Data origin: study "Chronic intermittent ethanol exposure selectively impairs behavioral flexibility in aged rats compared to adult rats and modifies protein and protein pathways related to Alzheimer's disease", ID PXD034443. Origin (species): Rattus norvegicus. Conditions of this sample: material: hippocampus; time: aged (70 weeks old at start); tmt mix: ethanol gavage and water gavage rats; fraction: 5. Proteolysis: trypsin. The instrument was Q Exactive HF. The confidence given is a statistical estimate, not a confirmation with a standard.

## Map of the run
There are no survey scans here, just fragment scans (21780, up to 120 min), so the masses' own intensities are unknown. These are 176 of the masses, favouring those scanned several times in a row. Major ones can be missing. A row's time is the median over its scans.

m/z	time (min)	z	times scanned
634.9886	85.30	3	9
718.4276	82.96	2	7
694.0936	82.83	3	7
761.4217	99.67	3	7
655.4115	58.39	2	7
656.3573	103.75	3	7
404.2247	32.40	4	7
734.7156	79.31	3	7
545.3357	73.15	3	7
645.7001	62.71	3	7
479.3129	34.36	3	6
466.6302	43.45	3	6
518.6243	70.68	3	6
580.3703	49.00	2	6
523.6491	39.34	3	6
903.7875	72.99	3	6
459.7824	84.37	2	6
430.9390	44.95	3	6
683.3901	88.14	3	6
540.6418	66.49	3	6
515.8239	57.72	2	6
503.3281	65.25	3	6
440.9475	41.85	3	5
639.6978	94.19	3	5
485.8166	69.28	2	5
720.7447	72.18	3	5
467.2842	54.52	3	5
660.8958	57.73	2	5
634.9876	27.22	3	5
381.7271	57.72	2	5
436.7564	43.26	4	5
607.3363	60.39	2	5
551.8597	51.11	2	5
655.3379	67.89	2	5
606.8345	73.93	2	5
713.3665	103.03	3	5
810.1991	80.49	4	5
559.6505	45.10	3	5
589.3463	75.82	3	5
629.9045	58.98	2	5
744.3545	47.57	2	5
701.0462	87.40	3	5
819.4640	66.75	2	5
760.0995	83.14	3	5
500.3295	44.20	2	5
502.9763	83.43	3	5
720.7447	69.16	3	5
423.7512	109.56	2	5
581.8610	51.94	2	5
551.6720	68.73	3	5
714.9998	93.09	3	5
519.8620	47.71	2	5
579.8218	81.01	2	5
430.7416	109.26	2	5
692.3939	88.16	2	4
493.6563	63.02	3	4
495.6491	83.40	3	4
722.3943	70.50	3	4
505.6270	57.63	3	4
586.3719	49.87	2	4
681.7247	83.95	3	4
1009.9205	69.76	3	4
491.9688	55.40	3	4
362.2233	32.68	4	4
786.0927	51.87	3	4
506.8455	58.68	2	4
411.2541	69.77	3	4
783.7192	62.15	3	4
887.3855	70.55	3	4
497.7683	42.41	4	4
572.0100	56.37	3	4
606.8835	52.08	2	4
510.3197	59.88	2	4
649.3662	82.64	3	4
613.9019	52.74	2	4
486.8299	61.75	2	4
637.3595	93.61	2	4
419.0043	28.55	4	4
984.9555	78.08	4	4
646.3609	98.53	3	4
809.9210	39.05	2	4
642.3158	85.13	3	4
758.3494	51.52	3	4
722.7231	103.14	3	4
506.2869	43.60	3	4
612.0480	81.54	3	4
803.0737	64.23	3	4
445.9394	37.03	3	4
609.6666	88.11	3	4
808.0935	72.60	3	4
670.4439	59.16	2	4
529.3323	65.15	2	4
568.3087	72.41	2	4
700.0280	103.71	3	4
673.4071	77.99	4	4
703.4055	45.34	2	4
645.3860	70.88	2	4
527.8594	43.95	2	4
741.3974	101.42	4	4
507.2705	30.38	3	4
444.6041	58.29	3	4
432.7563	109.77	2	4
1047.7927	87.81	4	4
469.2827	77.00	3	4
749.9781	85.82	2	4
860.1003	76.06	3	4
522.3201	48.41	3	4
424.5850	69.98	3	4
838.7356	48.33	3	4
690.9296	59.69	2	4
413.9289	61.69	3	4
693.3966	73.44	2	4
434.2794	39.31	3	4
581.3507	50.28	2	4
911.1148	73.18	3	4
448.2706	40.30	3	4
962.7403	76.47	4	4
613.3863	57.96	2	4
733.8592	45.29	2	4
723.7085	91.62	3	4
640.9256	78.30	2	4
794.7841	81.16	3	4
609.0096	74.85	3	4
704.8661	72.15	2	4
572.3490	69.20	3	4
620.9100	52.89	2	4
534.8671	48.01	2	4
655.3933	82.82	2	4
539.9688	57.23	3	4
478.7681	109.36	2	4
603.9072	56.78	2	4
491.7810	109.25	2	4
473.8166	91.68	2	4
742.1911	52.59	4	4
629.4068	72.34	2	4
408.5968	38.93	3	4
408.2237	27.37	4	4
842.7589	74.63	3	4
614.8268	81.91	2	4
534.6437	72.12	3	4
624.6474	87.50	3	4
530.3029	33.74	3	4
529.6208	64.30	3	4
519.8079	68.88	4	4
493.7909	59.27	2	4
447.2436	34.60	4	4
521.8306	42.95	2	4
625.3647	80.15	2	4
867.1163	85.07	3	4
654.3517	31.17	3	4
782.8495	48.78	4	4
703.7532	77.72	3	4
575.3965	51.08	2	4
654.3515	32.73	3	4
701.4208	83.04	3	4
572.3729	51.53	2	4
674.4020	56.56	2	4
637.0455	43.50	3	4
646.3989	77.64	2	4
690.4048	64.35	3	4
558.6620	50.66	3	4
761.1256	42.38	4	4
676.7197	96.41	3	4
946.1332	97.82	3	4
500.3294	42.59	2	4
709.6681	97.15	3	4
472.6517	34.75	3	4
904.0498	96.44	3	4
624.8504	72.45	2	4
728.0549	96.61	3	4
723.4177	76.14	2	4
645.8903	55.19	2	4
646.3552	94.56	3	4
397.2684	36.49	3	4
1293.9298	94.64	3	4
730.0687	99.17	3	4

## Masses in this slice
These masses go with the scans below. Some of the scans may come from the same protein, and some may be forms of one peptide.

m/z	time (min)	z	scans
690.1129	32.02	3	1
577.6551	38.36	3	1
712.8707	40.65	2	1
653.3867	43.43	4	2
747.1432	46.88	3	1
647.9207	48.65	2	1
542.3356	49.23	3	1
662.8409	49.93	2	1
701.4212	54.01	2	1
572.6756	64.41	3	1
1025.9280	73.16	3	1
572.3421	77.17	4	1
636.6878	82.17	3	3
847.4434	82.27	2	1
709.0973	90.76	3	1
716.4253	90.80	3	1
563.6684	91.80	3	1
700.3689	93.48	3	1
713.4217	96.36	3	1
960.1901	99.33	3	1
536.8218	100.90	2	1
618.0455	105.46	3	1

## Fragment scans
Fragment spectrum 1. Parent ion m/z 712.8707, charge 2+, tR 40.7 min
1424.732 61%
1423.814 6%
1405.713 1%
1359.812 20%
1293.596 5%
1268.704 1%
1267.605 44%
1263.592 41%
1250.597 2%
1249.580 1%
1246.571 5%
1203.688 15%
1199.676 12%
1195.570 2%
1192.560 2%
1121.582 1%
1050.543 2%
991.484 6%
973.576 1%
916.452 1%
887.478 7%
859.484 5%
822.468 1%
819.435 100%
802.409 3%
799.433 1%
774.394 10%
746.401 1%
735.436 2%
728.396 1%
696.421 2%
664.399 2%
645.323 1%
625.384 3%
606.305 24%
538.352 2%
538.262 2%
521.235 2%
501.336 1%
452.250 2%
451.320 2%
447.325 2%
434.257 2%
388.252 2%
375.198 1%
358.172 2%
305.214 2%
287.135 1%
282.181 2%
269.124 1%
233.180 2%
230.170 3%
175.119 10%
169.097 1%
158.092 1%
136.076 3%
Labelled peaks: y(1) +R (175.12), y(3) +AE (375.20), y(4) +Y (538.26), y(7) +PAI (819.44), y(9) +GD (991.48), b(1) +[TMTpro]-E (434.26), b(3) +GD (606.31), b(5) +PA (774.39), b(6) +I (887.48), b(7) +Y (1050.54), b(8) +A (1121.58), y(1)-17 (158.09), y(2)-17 (287.14), y(3)-17 (358.17), y(4)-17 (521.24), y(7)-17 (802.41), y(8)-18 (916.45), a(5) (746.40), prec (1424.73), PA internal (169.10), PAI internal (282.18), PAIYAE internal (645.32), Imm-Y (136.08), cleaved tag (305.21)
Candidates:
- [TMTpro]-EGDPAIYAER, 0.99
Likely also present: [TMTpro]-M[Oxidation]IYASSK[TMTpro], 2+, precursor 712.41. Ions: y(1) (451.32), y(2) (538.35), y(3) (625.38), y(4) (696.42), b(3) (728.40), b(4) (799.43), y(5) (859.48)

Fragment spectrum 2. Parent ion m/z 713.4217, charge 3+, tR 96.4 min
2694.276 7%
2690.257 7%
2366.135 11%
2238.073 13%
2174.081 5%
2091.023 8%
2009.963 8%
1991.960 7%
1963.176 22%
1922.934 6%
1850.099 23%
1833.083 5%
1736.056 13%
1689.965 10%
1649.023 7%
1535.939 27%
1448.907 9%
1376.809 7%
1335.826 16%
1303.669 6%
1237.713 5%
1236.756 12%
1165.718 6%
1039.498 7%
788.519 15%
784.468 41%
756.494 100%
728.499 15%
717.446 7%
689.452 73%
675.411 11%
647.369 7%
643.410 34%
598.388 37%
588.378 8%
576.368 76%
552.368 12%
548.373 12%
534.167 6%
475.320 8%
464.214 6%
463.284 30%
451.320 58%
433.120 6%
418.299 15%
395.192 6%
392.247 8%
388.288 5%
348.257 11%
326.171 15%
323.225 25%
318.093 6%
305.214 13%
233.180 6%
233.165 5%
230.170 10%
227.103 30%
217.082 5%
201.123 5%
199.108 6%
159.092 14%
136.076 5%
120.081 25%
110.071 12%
Labelled peaks: y(1) +K[TMTpro] (451.32), y(2) +F (598.39), y(3) +W (784.47), b(1) +[TMTpro]-I (418.30), b(2) +G (475.32), b(4) +PA (643.41), b(5) +I (756.49), b(10)-18 (1237.71), a(5) (728.50), PEV internal (326.17), Imm-F (120.08), Imm-W (159.09), cleaved tag (305.21)
Candidates:
- [TMTpro]-IGPAIPEVSSVWFK[TMTpro], 0.99

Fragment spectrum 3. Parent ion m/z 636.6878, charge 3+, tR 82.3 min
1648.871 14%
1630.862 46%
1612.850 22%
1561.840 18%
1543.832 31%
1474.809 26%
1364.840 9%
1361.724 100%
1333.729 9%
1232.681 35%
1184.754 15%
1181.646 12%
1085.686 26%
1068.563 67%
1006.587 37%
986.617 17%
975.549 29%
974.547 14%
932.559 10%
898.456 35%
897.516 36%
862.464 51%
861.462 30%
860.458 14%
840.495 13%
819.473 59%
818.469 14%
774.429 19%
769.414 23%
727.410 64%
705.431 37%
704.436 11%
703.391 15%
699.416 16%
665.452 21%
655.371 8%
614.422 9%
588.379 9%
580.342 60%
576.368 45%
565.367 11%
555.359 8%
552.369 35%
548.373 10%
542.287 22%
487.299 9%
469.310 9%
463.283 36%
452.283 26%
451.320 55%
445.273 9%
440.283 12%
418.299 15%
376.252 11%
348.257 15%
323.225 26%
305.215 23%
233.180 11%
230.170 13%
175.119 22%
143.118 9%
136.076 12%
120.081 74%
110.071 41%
Labelled peaks: y(1) +R (175.12), y(4) +HVM (542.29), y(5) +I (655.37), y(6) +N (769.41), y(7) +E (898.46), y(9) +GI (1068.56), y(10) +I (1181.65), b(1) +[TMTpro]-F (452.28), b(2) +Q (580.34), b(3) +F (727.41), b(4) +I (840.50), b(5) +G (897.52), a(3) (699.42), Imm-H (110.07), Imm-F (120.08), cleaved tag (305.22)
Candidates:
- [TMTpro]-FQFIGIENIHVMR, 0.99
Likely also present: [TMTpro]-ASLQNLLSASQAQLR, 3+, precursor 635.37. Ions: b(2) (463.28), y(4) (487.30), b(3) (576.37), b(5) (818.47), y(8) (860.46)

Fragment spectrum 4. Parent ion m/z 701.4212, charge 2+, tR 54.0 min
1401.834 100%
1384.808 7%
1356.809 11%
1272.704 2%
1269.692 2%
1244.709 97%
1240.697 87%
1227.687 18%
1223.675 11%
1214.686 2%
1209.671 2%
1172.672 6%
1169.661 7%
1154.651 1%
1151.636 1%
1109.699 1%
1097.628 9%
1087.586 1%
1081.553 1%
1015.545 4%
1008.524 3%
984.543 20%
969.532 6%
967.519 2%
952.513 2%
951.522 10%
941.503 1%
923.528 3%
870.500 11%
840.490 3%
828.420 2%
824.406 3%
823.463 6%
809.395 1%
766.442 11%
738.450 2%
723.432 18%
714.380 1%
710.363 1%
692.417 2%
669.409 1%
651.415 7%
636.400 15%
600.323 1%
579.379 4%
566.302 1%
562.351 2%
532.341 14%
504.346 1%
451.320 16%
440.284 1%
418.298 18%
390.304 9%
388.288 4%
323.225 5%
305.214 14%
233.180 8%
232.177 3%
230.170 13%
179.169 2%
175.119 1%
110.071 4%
Labelled peaks: y(1) +K[TMTpro] (451.32), y(2) +Q (579.38), y(3) +G (636.40), y(4) +S (723.43), y(5) +F (870.50), y(6) +N (984.54), b(1) +[TMTpro]-L (418.30), b(2) +N (532.34), b(4) +FS (766.44), b(5) +G (823.46), b(6) +Q (951.52), y(2)-17 (562.35), y(6)-17 (967.52), a(1) (390.30), a(2) (504.35), a(3) (651.42), a(4) (738.45), a(6) (923.53), prec-18(2+) (692.42), prec (1401.83), cleaved tag (305.21)
Candidates:
- [TMTpro]-LNFSGQK[TMTpro], 0.99

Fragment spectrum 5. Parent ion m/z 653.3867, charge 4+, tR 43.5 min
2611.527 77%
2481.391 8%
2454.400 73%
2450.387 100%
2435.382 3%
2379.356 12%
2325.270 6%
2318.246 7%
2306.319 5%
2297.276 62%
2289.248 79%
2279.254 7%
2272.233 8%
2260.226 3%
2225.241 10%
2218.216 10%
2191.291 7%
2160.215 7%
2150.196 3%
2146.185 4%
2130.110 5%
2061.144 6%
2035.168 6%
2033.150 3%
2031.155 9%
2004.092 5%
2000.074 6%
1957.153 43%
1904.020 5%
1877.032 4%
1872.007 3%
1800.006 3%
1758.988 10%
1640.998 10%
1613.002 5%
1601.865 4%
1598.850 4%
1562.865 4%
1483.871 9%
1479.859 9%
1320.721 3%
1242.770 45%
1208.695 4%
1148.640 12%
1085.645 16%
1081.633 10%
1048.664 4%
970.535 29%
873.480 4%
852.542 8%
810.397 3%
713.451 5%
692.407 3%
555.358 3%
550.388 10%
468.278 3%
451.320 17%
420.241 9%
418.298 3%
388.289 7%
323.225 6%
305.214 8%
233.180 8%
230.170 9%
Labelled peaks: y(1) +K[TMTpro] (451.32), y(2) +V (550.39), y(3) +Y (713.45), y(4) +C[Carbamidomethyl] (873.48), y(5) +P (970.54), y(7) +C[Carbamidomethyl]K[TMTpro] (1562.87), y(9) +PV (1758.99), y(10) +K[TMTpro] (2191.29), b(1) +[TMTpro]-D (420.24), b(2) +K[TMTpro] (852.54), b(4) +PV (1048.66), b(5) +C[Carbamidomethyl] (1208.70), b(6) +K[TMTpro] (1641.00), b(9) +PC[Carbamidomethyl]Y (2061.14), b(10) +V (2160.22), a(6) (1613.00), a(9) (2033.15), cleaved tag (305.21)
Candidates:
- [TMTpro]-DK[TMTpro]PVC[Carbamidomethyl]K[TMTpro]PC[Carbamidomethyl]YVK[TMTpro], 0.99

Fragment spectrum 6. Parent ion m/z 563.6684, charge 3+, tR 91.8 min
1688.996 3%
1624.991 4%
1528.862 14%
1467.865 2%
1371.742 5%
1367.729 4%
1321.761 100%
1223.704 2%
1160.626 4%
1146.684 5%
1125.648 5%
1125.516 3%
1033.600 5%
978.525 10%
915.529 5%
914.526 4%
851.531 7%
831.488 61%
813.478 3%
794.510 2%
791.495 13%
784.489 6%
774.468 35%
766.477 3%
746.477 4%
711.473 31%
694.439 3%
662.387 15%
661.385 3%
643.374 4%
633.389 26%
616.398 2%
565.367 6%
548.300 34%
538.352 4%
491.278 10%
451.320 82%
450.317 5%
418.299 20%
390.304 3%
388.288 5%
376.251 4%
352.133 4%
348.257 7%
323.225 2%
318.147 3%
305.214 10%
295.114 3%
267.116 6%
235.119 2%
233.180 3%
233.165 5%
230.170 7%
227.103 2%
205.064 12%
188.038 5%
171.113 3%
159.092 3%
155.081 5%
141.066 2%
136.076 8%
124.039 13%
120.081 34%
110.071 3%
Labelled peaks: y(1) +K[TMTpro] (451.32), y(3) +FL (711.47), y(5) +GM[Oxidation] (915.53), b(1) +[TMTpro]-A (376.25), b(2) +D (491.28), b(3) +G (548.30), b(4) +L (661.39), b(5) +L (774.47), b(6) +G (831.49), b(7) +M[Oxidation] (978.53), y(4)-64 (794.51), y(5)-64 (851.53), b(4)-18 (643.37), b(6)-18 (813.48), b(7)-64 (914.53), a(1) (348.26), a(4) (633.39), a(5) (746.48), prec (1689.00), GL internal (171.11), GM[Oxidation] internal (205.06), LGM[Oxidation] internal (318.15), GM[Oxidation]F internal (352.13), Imm-F (120.08), cleaved tag (305.21)
Candidates:
- [TMTpro]-ADGLLGM[Oxidation]FLK[TMTpro], 0.99

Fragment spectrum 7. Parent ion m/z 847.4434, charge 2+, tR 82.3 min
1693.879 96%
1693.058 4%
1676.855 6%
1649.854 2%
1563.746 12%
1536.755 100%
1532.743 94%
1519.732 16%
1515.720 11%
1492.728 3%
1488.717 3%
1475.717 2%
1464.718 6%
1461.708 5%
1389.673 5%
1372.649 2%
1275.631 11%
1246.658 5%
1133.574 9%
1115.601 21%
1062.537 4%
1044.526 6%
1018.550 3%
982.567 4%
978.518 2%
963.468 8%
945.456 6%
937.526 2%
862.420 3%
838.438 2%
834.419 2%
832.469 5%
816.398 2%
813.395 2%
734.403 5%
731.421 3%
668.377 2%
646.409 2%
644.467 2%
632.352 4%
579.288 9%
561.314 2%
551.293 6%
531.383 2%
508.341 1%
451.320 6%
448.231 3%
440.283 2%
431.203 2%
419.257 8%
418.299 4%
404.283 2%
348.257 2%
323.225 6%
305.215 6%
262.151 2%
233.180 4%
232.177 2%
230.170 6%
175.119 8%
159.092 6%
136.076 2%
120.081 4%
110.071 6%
Labelled peaks: y(1) +R (175.12), y(2) +S (262.15), y(3) +W (448.23), y(4) +L (561.31), y(5) +A (632.35), y(6) +V (731.42), y(7) +T (832.47), y(8) +W (1018.55), y(9) +P (1115.60), y(10) +C[Carbamidomethyl] (1275.63), b(1) +[TMTpro]-N (419.26), b(2) +C[Carbamidomethyl] (579.29), b(4) +PW (862.42), b(5) +T (963.47), b(6) +V (1062.54), b(7) +A (1133.57), b(8) +L (1246.66), y(3)-17 (431.20), b(5)-18 (945.46), b(6)-18 (1044.53), a(2) (551.29), prec-18(2+) (838.44), prec (1693.88), PWTVAL internal (668.38), Imm-W (159.09), cleaved tag (305.22)
Candidates:
- [TMTpro]-NC[Carbamidomethyl]PWTVALWSR, 0.99

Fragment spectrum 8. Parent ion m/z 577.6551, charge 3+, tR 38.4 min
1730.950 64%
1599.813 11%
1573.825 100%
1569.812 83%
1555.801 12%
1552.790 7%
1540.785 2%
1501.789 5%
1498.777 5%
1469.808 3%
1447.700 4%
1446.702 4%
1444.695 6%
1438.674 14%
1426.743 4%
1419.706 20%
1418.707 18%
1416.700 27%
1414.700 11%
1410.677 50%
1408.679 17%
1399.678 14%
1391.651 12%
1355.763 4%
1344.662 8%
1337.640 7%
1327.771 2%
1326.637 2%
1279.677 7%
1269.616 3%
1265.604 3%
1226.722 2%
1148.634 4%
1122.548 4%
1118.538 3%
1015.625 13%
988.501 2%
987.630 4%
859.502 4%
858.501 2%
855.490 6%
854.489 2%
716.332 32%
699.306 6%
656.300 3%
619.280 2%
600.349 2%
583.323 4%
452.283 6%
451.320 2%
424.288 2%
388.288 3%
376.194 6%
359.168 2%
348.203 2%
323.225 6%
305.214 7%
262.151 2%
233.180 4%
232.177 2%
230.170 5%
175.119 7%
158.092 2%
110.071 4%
Labelled peaks: y(1) +R (175.12), y(2) +S (262.15), y(3) +N (376.19), y(6) +GGE (619.28), y(7) +P (716.33), y(8) +K[TMTpro] (1148.63), y(9) +M (1279.68), b(1) +[TMTpro]-F (452.28), b(2) +M (583.32), b(3) +K[TMTpro] (1015.63), b(6) +PGG (1226.72), b(7) +E (1355.76), b(8) +N (1469.81), y(1)-17 (158.09), y(3)-17 (359.17), y(7)-17 (699.31), a(1) (424.29), a(3) (987.63), a(7) (1327.77), prec (1730.95), cleaved tag (305.21)
Candidates:
- [TMTpro]-FMK[TMTpro]PGGENSR, 0.99

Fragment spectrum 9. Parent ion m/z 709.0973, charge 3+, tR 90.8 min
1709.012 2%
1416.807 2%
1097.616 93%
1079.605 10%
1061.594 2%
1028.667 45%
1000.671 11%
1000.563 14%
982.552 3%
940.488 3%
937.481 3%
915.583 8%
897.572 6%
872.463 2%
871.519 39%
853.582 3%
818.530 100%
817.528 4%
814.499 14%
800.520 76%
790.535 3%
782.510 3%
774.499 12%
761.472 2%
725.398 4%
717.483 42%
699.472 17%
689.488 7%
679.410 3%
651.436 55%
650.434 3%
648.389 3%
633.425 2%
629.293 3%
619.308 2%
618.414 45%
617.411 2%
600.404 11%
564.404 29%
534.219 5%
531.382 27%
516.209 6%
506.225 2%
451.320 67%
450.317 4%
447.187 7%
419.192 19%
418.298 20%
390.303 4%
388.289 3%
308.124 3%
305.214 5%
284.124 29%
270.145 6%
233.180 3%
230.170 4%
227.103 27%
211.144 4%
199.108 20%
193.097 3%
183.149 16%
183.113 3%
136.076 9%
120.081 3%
Labelled peaks: y(1) +K[TMTpro] (451.32), y(2) +I (564.40), y(3) +S (651.44), y(4) +Y (814.50), y(5) +G (871.52), y(6) +E (1000.56), y(7) +P (1097.62), b(1) +[TMTpro]-L (418.30), b(2) +L (531.38), b(3) +S (618.41), b(4) +V (717.48), b(5) +T (818.53), b(6) +P (915.58), b(7) +I (1028.67), y(3)-18 (633.43), y(6)-18 (982.55), y(7)-18 (1079.61), b(3)-18 (600.40), b(4)-18 (699.47), b(5)-18 (800.52), b(6)-18 (897.57), a(1) (390.30), a(4) (689.49), a(5) (790.54), a(7) (1000.67), PI-28 internal (183.15), TP internal (199.11), PI internal (211.14), PE internal (227.10), PEG internal (284.12), GYS internal (308.12), PEGY internal (447.19), PEGYS internal (534.22), Imm-Y (136.08), cleaved tag (305.21)
Candidates:
- [TMTpro]-LLSVTPIPEGYSIK[TMTpro], 0.99

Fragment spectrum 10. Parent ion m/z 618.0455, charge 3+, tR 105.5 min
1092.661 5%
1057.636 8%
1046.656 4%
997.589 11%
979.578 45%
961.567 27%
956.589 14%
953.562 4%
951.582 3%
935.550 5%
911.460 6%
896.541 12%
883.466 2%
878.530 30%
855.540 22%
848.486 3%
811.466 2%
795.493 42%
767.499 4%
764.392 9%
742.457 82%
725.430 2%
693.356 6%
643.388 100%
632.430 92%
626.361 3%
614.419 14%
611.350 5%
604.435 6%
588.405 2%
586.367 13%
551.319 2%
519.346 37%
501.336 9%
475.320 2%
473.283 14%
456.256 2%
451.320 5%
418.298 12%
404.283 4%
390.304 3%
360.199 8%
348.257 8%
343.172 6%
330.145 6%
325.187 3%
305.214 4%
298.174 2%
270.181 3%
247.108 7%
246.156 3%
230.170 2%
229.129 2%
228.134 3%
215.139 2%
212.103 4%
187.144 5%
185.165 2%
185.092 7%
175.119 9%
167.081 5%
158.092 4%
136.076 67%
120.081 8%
Labelled peaks: y(1) +R (175.12), y(2) +A (246.16), y(3) +N (360.20), y(4) +L (473.28), y(5) +L (586.37), y(6) +G (643.39), y(7) +V (742.46), y(8) +L (855.54), y(9) +T (956.59), y(10) +T (1057.64), b(1) +[TMTpro]-L (418.30), b(2) +T (519.35), b(3) +I (632.43), b(4) +Y (795.49), b(5) +T (896.54), b(6) +T (997.59), y(1)-17 (158.09), y(2)-17 (229.13), y(3)-17 (343.17), y(4)-17 (456.26), y(6)-17 (626.36), y(7)-17 (725.43), b(2)-18 (501.34), b(3)-18 (614.42), b(5)-18 (878.53), b(6)-18 (979.58), b(7)-18 (1092.66), a(1) (390.30), a(3) (604.44), a(4) (767.50), TI-28 internal (187.14), TI internal (215.14), LN internal (228.13), LVG internal (270.18), Imm-Y (136.08), cleaved tag (305.21)
Candidates:
- [TMTpro]-LTIYTTLVGLLNAR, 0.99

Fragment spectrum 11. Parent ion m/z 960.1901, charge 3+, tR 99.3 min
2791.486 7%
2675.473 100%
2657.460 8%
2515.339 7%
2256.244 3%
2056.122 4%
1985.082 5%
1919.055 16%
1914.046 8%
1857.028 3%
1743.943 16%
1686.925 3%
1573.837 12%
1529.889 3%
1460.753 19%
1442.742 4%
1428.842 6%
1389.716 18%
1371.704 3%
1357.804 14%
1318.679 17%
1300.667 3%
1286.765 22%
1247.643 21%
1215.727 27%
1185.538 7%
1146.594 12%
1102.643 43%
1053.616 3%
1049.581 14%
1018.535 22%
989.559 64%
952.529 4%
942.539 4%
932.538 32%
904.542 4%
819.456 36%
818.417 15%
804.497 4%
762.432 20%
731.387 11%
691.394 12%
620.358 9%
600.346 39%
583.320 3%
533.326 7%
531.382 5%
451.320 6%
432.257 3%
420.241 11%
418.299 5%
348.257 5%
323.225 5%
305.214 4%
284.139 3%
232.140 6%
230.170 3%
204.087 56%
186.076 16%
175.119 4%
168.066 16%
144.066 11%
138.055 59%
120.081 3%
Labelled peaks: y(1) +R (175.12), y(2) +G (232.14), y(4) +SL (432.26), y(6) +PA (600.35), y(7) +M (731.39), y(8) +S (818.42), y(10) +SL (1018.54), y(11) +Q (1146.59), y(12) +T (1247.64), y(13) +A (1318.68), y(14) +A (1389.72), y(15) +A (1460.75), y(16) +L (1573.84), y(17) +L (1686.93), y(18) +G (1743.94), y(19) +I (1857.03), y(20) +G (1914.05), y(21) +A (1985.08), y(22) +A (2056.12), y(24) +LS (2256.24), b(1) +[TMTpro]-D (420.24), b(2) +L (533.33), b(3) +S (620.36), b(4) +A (691.39), b(5) +A (762.43), b(6) +G (819.46), b(7) +I (932.54), b(8) +G (989.56), b(9) +L (1102.64), b(10) +L (1215.73), b(11) +A (1286.77), b(12) +A (1357.80), b(13) +A (1428.84), b(14) +T (1529.89), y(6)-17 (583.32), y(13)-18 (1300.67), y(14)-18 (1371.70), y(15)-18 (1442.74), a(7) (904.54), HexNAc fragment (138.06), HexNAc fragment (144.07), HexNAc-2H2O (168.07), HexNAc-H2O (186.08), HexNAc (204.09), Y0 (2675.47), cleaved tag (305.21)
Candidates:
- [TMTpro]-DLSAAGIGLLAAATQSLSMPASLGR with O-linked sugar of composition HexNAc1 (+203.079 Da) (unlocalised), 0.90

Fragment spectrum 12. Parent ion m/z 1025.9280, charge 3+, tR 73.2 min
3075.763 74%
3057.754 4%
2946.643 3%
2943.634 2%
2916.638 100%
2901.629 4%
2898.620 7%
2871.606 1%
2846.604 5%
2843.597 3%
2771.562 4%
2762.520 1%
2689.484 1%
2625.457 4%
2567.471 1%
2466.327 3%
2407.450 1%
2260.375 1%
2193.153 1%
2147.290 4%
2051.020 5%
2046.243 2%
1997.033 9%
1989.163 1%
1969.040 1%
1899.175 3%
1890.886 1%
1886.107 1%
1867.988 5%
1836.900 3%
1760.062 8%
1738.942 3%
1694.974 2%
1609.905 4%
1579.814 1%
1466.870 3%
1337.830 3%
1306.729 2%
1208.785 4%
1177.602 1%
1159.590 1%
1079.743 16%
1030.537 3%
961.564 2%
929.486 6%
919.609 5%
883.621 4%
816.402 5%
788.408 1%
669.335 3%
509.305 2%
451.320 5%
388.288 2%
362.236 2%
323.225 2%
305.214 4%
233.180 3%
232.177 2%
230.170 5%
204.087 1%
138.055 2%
Labelled peaks: y(1) +K[TMTpro] (451.32), y(2) +K[TMTpro] (883.62), y(4) +PV (1079.74), y(5) +E (1208.79), y(6) +E (1337.83), y(7) +E (1466.87), y(8) +K[TMTpro] (1899.18), y(9) +F (2046.24), y(10) +T (2147.29), y(11) +I (2260.38), y(12) +F (2407.45), y(13) +C[Carbamidomethyl] (2567.47), b(1) +[TMTpro]-G (362.24), b(2) +F (509.31), b(3) +C[Carbamidomethyl] (669.34), b(4) +F (816.40), b(5) +I (929.49), b(6) +T (1030.54), b(7) +F (1177.60), b(8) +K[TMTpro] (1609.91), b(9) +E (1738.94), b(10) +E (1867.99), b(11) +E (1997.03), b(13) +PV (2193.15), b(14) +K[TMTpro] (2625.46), b(7)-18 (1159.59), a(4) (788.41), a(11) (1969.04), prec (3075.76), cleaved tag (305.21)
Candidates:
- [TMTpro]-GFC[Carbamidomethyl]FITFK[TMTpro]EEEPVK[TMTpro]K[TMTpro], 0.99

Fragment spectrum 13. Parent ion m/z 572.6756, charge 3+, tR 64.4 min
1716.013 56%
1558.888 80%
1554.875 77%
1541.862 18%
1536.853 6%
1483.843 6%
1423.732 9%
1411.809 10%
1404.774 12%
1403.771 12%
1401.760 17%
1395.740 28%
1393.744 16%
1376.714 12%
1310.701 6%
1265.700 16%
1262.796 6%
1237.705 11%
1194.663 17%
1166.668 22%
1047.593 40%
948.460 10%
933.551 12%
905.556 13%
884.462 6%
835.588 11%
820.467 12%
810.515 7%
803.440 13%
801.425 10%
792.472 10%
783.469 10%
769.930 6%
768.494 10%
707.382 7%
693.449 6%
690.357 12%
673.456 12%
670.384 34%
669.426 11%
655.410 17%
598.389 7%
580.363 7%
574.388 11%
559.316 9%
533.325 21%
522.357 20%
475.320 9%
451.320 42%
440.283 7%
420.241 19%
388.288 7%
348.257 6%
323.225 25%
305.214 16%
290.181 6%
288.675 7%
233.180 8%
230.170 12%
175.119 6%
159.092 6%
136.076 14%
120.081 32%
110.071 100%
Labelled peaks: y(1) +K[TMTpro] (451.32), y(2) +A (522.36), y(3) +F (669.43), y(4) +N (783.47), b(2)(2+) +[TMTpro]-RD (288.68), b(3) +M (707.38), b(4) +I (820.47), b(5) +L (933.55), b(6) +N (1047.59), b(7) +F (1194.66), b(8) +A (1265.70), b(2)-17 (559.32), b(3)-17 (690.36), b(4)-17 (803.44), a(4) (792.47), a(5) (905.56), a(7) (1166.67), a(8) (1237.71), prec (1716.01), Imm-F (120.08), cleaved tag (305.21)
Candidates:
- [TMTpro]-RDMILNFAK[TMTpro], 0.98

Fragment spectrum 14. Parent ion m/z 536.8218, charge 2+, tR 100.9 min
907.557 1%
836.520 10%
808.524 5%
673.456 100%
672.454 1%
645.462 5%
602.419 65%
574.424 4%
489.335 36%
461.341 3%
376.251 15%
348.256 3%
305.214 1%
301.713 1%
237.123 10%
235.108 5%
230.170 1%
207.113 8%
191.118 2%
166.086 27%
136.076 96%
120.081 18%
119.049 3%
Labelled peaks: y(1) +F (166.09), y(2) +A (237.12), b(1) +[TMTpro]-A (376.25), b(2) +L (489.34), b(3) +L (602.42), b(4) +A (673.46), b(5) +Y (836.52), b(6) +A (907.56), a(1) (348.26), a(2) (461.34), a(3) (574.42), a(4) (645.46), a(5) (808.52), AY-28 internal (207.11), AY internal (235.11), Imm-F (120.08), Imm-Y (136.08), cleaved tag (305.21)
Candidates:
- [TMTpro]-ALLAYAF, 0.90
- [TMTpro]-ALIAYAF, 0.10

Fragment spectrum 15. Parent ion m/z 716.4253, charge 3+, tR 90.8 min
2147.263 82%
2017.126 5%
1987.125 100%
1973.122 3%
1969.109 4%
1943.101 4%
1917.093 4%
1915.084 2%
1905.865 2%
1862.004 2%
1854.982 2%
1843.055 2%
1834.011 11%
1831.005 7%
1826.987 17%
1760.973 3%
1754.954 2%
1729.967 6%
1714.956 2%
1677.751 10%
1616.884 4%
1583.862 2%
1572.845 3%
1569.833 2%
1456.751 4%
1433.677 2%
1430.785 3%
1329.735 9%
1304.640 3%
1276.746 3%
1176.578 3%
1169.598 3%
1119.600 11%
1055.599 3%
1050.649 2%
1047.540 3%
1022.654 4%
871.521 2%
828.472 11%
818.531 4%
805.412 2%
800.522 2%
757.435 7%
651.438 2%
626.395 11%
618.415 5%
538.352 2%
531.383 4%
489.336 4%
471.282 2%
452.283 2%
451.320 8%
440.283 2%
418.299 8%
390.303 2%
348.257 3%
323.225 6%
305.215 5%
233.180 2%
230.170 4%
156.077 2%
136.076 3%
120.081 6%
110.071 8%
Relative to scan 9, the neutral mass is about 21.98 Da heavier. Recurring here: that scan's b(1), b(2), b(3), b(5), y(1), y(3) and y(5). Shifted by that mass: scan 9's y(7) to 1119.60.
Labelled peaks: y(1) +K[TMTpro] (451.32), y(3) +SI (651.44), y(5) +GY (871.52), y(7) +PE[Cation:Na] (1119.60), y(9) +PI (1329.74), y(10) +T (1430.79), y(12) +SV (1616.88), y(13) +L (1729.97), b(1) +[TMTpro]-L (418.30), b(2) +L (531.38), b(3) +S (618.42), b(5) +VT (818.53), b(9) (1276.75), b(12) +GYS (1583.86), b(5)-18 (800.52), a(1) (390.30), prec (2147.26), Imm-Y (136.08), cleaved tag (305.22)
Candidates:
- [TMTpro]-LLSVTPIPEGYSIK[TMTpro], carrying a sodium ion in place of a proton (+21.982 Da) at an undetermined site, 0.90

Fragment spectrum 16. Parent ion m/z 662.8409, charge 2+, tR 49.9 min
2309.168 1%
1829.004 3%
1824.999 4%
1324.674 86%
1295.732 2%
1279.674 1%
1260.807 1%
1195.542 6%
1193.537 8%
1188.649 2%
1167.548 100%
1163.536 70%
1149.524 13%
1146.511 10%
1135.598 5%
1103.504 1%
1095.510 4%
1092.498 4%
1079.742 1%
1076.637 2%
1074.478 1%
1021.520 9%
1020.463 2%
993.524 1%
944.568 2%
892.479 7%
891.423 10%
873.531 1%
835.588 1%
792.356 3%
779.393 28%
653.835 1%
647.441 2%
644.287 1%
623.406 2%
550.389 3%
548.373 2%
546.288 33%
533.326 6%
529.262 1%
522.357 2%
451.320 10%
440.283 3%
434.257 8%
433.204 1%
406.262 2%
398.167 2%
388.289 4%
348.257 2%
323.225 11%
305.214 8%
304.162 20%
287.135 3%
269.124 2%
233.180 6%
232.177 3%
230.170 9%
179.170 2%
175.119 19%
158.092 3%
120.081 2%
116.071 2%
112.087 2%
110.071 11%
Labelled peaks: y(1) +R (175.12), y(2) +E (304.16), y(3) +E (433.20), y(4) +L (546.29), y(6) +MD (792.36), y(7) +V (891.42), b(1) +[TMTpro]-E (434.26), b(2) +V (533.33), b(4) +MD (779.39), b(5) +L (892.48), b(6) +E (1021.52), y(1)-17 (158.09), y(2)-17 (287.14), y(4)-17 (529.26), y(5)-17 (644.29), a(1) (406.26), a(6) (993.52), prec-18(2+) (653.84), prec (1324.67), Imm-R-17 (112.09), cleaved tag (305.21)
Candidates:
- [TMTpro]-EVMDLEER, 0.99

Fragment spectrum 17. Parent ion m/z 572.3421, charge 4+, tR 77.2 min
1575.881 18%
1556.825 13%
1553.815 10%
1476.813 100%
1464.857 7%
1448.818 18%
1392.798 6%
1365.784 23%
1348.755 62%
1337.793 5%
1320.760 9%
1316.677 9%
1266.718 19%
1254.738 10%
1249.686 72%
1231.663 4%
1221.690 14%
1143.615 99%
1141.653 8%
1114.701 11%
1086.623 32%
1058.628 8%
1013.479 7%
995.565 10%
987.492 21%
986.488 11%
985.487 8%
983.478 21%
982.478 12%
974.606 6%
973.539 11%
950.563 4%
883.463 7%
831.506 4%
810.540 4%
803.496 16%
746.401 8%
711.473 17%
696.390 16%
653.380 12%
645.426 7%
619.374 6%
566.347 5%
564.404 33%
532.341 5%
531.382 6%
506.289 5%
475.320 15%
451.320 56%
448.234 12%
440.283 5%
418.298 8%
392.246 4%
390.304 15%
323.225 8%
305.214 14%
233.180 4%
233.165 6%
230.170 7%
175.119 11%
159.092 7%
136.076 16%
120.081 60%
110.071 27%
Labelled peaks: y(1) +K[TMTpro] (451.32), y(2) +L (564.40), y(3) +F (711.47), y(4) +V (810.54), b(6) (973.54), b(7) +L (1086.62), b(8) +Y (1249.69), b(9) +V (1348.76), b(10) +Q (1476.81), b(11) +V (1575.88), a(7) (1058.63), a(8) (1221.69), a(9) (1320.76), a(10) (1448.82), Imm-F (120.08), Imm-Y (136.08), cleaved tag (305.21)
Candidates:
- [TMTpro]-GTRPEQLYVQVFLK[TMTpro], 0.99

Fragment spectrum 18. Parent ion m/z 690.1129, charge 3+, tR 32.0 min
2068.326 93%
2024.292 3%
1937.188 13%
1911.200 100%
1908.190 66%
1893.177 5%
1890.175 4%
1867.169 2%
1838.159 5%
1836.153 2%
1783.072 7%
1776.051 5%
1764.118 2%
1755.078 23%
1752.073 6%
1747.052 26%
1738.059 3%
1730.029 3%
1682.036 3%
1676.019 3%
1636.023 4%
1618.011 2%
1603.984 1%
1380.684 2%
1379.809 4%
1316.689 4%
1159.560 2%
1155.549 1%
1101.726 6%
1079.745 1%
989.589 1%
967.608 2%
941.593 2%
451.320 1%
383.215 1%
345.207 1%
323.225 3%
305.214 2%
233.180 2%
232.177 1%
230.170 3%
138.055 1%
Labelled peaks: -
Candidates: none found

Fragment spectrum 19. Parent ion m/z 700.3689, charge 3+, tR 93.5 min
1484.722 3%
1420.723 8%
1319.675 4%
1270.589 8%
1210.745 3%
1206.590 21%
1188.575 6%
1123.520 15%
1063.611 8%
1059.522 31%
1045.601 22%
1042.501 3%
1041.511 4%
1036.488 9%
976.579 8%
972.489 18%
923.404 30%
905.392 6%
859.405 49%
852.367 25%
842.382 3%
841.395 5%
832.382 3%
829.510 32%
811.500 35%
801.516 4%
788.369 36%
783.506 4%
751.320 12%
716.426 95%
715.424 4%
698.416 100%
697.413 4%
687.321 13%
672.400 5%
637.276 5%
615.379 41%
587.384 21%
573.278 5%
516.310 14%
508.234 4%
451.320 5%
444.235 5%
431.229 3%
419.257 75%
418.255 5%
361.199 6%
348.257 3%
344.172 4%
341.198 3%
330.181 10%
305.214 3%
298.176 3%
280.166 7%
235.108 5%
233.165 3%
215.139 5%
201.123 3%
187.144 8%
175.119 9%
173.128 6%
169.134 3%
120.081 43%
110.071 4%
Labelled peaks: y(1) +R (175.12), y(2) +W (361.20), y(3) +M[Oxidation] (508.23), y(4) +E (637.28), y(5) +N (751.32), y(6) +T (852.37), y(7) +A (923.40), y(8) +L (1036.49), y(9) +S (1123.52), y(10) +F (1270.59), y(12) +TI (1484.72), b(1) +[TMTpro]-N (419.26), b(2) +P (516.31), b(3) +V (615.38), b(4) +T (716.43), b(5) +I (829.51), b(6) +F (976.58), b(7) +S (1063.61), y(2)-17 (344.17), y(3)-64 (444.24), y(4)-64 (573.28), y(5)-64 (687.32), y(6)-64 (788.37), y(7)-64 (859.41), y(7)-18 (905.39), y(8)-64 (972.49), y(9)-64 (1059.52), y(10)-64 (1206.59), y(11)-64 (1319.68), y(12)-64 (1420.72), b(4)-18 (698.42), b(5)-18 (811.50), b(7)-18 (1045.60), a(3) (587.38), a(5) (801.52), VT-28 internal (173.13), TI-28 internal (187.14), VT internal (201.12), TI internal (215.14), FS internal (235.11), PVT-18 internal (280.17), PVT internal (298.18), Imm-F (120.08), cleaved tag (305.21)
Candidates:
- [TMTpro]-NPVTIFSLATNEM[Oxidation]WR, 0.99

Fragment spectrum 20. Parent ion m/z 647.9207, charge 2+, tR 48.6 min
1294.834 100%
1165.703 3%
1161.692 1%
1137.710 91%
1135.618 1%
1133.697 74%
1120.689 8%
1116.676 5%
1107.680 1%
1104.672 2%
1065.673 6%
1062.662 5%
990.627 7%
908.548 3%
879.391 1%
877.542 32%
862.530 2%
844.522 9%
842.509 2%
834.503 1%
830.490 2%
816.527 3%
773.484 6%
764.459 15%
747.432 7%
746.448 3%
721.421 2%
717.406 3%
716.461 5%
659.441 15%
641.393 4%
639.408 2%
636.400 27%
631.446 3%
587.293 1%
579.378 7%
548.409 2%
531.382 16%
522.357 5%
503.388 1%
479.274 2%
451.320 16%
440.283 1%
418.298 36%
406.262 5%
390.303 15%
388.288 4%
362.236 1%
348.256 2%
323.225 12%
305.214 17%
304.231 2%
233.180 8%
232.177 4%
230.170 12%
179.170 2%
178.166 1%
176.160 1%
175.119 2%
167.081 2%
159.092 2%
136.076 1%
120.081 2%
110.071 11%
Labelled peaks: y(1) +K[TMTpro] (451.32), y(2) +A (522.36), y(3) +G (579.38), y(4) +G (636.40), y(5) +Q (764.46), y(6) +L (877.54), b(1) +[TMTpro]-I (418.30), b(2) +L (531.38), b(3) +Q (659.44), b(4) +G (716.46), b(5) +G (773.48), b(6) +A (844.52), y(5)-17 (747.43), a(1) (390.30), a(2) (503.39), a(3) (631.45), a(6) (816.53), prec-17(2+) (639.41), prec (1294.83), cleaved tag (305.21)
Candidates:
- [TMTpro]-ILQGGAK[TMTpro], 0.99

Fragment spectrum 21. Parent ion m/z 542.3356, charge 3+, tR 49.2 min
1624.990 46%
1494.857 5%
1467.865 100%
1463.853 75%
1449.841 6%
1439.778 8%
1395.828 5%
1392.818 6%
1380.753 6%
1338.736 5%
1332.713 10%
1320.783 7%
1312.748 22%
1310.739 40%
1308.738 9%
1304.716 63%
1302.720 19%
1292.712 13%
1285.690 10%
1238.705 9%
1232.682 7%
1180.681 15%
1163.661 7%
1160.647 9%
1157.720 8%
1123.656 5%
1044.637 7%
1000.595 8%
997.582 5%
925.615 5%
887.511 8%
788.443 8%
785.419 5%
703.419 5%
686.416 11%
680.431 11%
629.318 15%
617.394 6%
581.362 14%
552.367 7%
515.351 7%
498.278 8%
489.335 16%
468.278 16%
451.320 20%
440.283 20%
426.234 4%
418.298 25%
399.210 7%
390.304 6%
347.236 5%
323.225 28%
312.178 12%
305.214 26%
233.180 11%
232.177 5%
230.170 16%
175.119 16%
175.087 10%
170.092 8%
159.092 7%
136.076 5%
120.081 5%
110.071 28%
Labelled peaks: -
Candidates: no confident match

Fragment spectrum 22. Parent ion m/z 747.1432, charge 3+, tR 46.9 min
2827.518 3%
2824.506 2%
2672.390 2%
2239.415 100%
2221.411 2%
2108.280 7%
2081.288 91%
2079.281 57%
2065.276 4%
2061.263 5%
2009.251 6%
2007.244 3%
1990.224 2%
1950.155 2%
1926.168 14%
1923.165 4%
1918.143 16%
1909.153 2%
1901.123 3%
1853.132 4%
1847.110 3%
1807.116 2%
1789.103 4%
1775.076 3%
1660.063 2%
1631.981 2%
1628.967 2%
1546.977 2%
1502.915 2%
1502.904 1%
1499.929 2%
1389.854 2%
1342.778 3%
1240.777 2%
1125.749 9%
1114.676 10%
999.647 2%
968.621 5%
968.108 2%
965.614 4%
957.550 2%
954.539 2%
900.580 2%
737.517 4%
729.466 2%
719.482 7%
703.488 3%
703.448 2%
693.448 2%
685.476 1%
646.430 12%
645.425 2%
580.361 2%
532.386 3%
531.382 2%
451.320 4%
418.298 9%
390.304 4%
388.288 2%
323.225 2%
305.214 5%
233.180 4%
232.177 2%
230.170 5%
Labelled peaks: y(1) +K[TMTpro] (451.32), y(2) +E (580.36), y(3) +L (693.45), y(4) +K[TMTpro] (1125.75), y(5) +D (1240.78), y(7) +YV (1502.90), b(1) +[TMTpro]-K[TMTpro] (737.52), b(2) +Y (900.58), b(3) +V (999.65), b(4) +D (1114.68), b(5) +K[TMTpro] (1546.98), b(6) +L (1660.06), b(7) +E (1789.10), prec (2239.42), cleaved tag (305.21)
Candidates:
- [TMTpro]-K[TMTpro]YVDK[TMTpro]LEK[TMTpro], 0.90

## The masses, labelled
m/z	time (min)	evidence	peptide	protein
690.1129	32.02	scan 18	unassigned	-
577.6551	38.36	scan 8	[TMTpro]-FMK[TMTpro]PGGENSR	Scp2
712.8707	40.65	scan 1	[TMTpro]-EGDPAIYAER	Tes
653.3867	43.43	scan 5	[TMTpro]-DK[TMTpro]PVC[Carbamidomethyl]K[TMTpro]PC[Carbamidomethyl]YVK[TMTpro]	Tes
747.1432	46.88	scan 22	[TMTpro]-K[TMTpro]YVDK[TMTpro]LEK[TMTpro]	Usp5
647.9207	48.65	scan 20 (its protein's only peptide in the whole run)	[TMTpro]-ILQGGAK[TMTpro]	Stom (rests on one peptide)
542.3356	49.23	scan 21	unassigned	-
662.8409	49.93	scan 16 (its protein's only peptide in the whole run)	[TMTpro]-EVMDLEER	Mapk8 (rests on one peptide)
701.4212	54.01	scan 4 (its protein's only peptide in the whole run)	[TMTpro]-LNFSGQK[TMTpro]	Wipi1 (rests on one peptide)
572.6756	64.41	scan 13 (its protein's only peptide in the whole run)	[TMTpro]-RDMILNFAK[TMTpro]	Pfkfb2 (rests on one peptide)
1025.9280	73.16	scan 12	[TMTpro]-GFC[Carbamidomethyl]FITFK[TMTpro]EEEPVK[TMTpro]K[TMTpro]	Hnrnpd
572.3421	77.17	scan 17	[TMTpro]-GTRPEQLYVQVFLK[TMTpro]	Emc1
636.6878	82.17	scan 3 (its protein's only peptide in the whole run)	[TMTpro]-FQFIGIENIHVMR	Mtmr7 (rests on one peptide)
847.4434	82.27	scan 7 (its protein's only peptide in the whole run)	[TMTpro]-NC[Carbamidomethyl]PWTVALWSR	Sart3 (rests on one peptide)
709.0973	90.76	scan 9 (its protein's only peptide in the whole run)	[TMTpro]-LLSVTPIPEGYSIK[TMTpro]	Adissp (rests on one peptide)
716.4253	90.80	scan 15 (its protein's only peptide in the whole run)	[TMTpro]-LLSVTPIPEGYSIK[TMTpro] plus a sodium ion in place of a proton (+21.982 Da), site not determined	Adissp (rests on one peptide)
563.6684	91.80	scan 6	[TMTpro]-ADGLLGM[Oxidation]FLK[TMTpro]	Emc1
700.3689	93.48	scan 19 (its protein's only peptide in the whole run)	[TMTpro]-NPVTIFSLATNEM[Oxidation]WR	Ssbp1 (rests on one peptide)
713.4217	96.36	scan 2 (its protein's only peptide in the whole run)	[TMTpro]-IGPAIPEVSSVWFK[TMTpro]	Fam91a1 (rests on one peptide)
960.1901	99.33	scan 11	[TMTpro]-DLSAAGIGLLAAATQSLSMPASLGR with O-linked sugar of composition HexNAc1 (+203.079 Da); the site is not settled	Matr3
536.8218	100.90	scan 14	[TMTpro]-ALLAYAF	A1m (or a close relative)
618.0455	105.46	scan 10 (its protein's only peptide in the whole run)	[TMTpro]-LTIYTTLVGLLNAR	Ncbp1 (rests on one peptide)

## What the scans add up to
- Scans 1 and 5: 2 peptides of Testin (Tes, Q2LAP6). These scans cover residues 243-252 and 343-353 of its 419 residues.
- Scans 6 and 17: 2 peptides of ER membrane protein complex subunit 1 (Emc1, D4A994). These scans cover residues 399-412 and 477-486 of its 993 residues.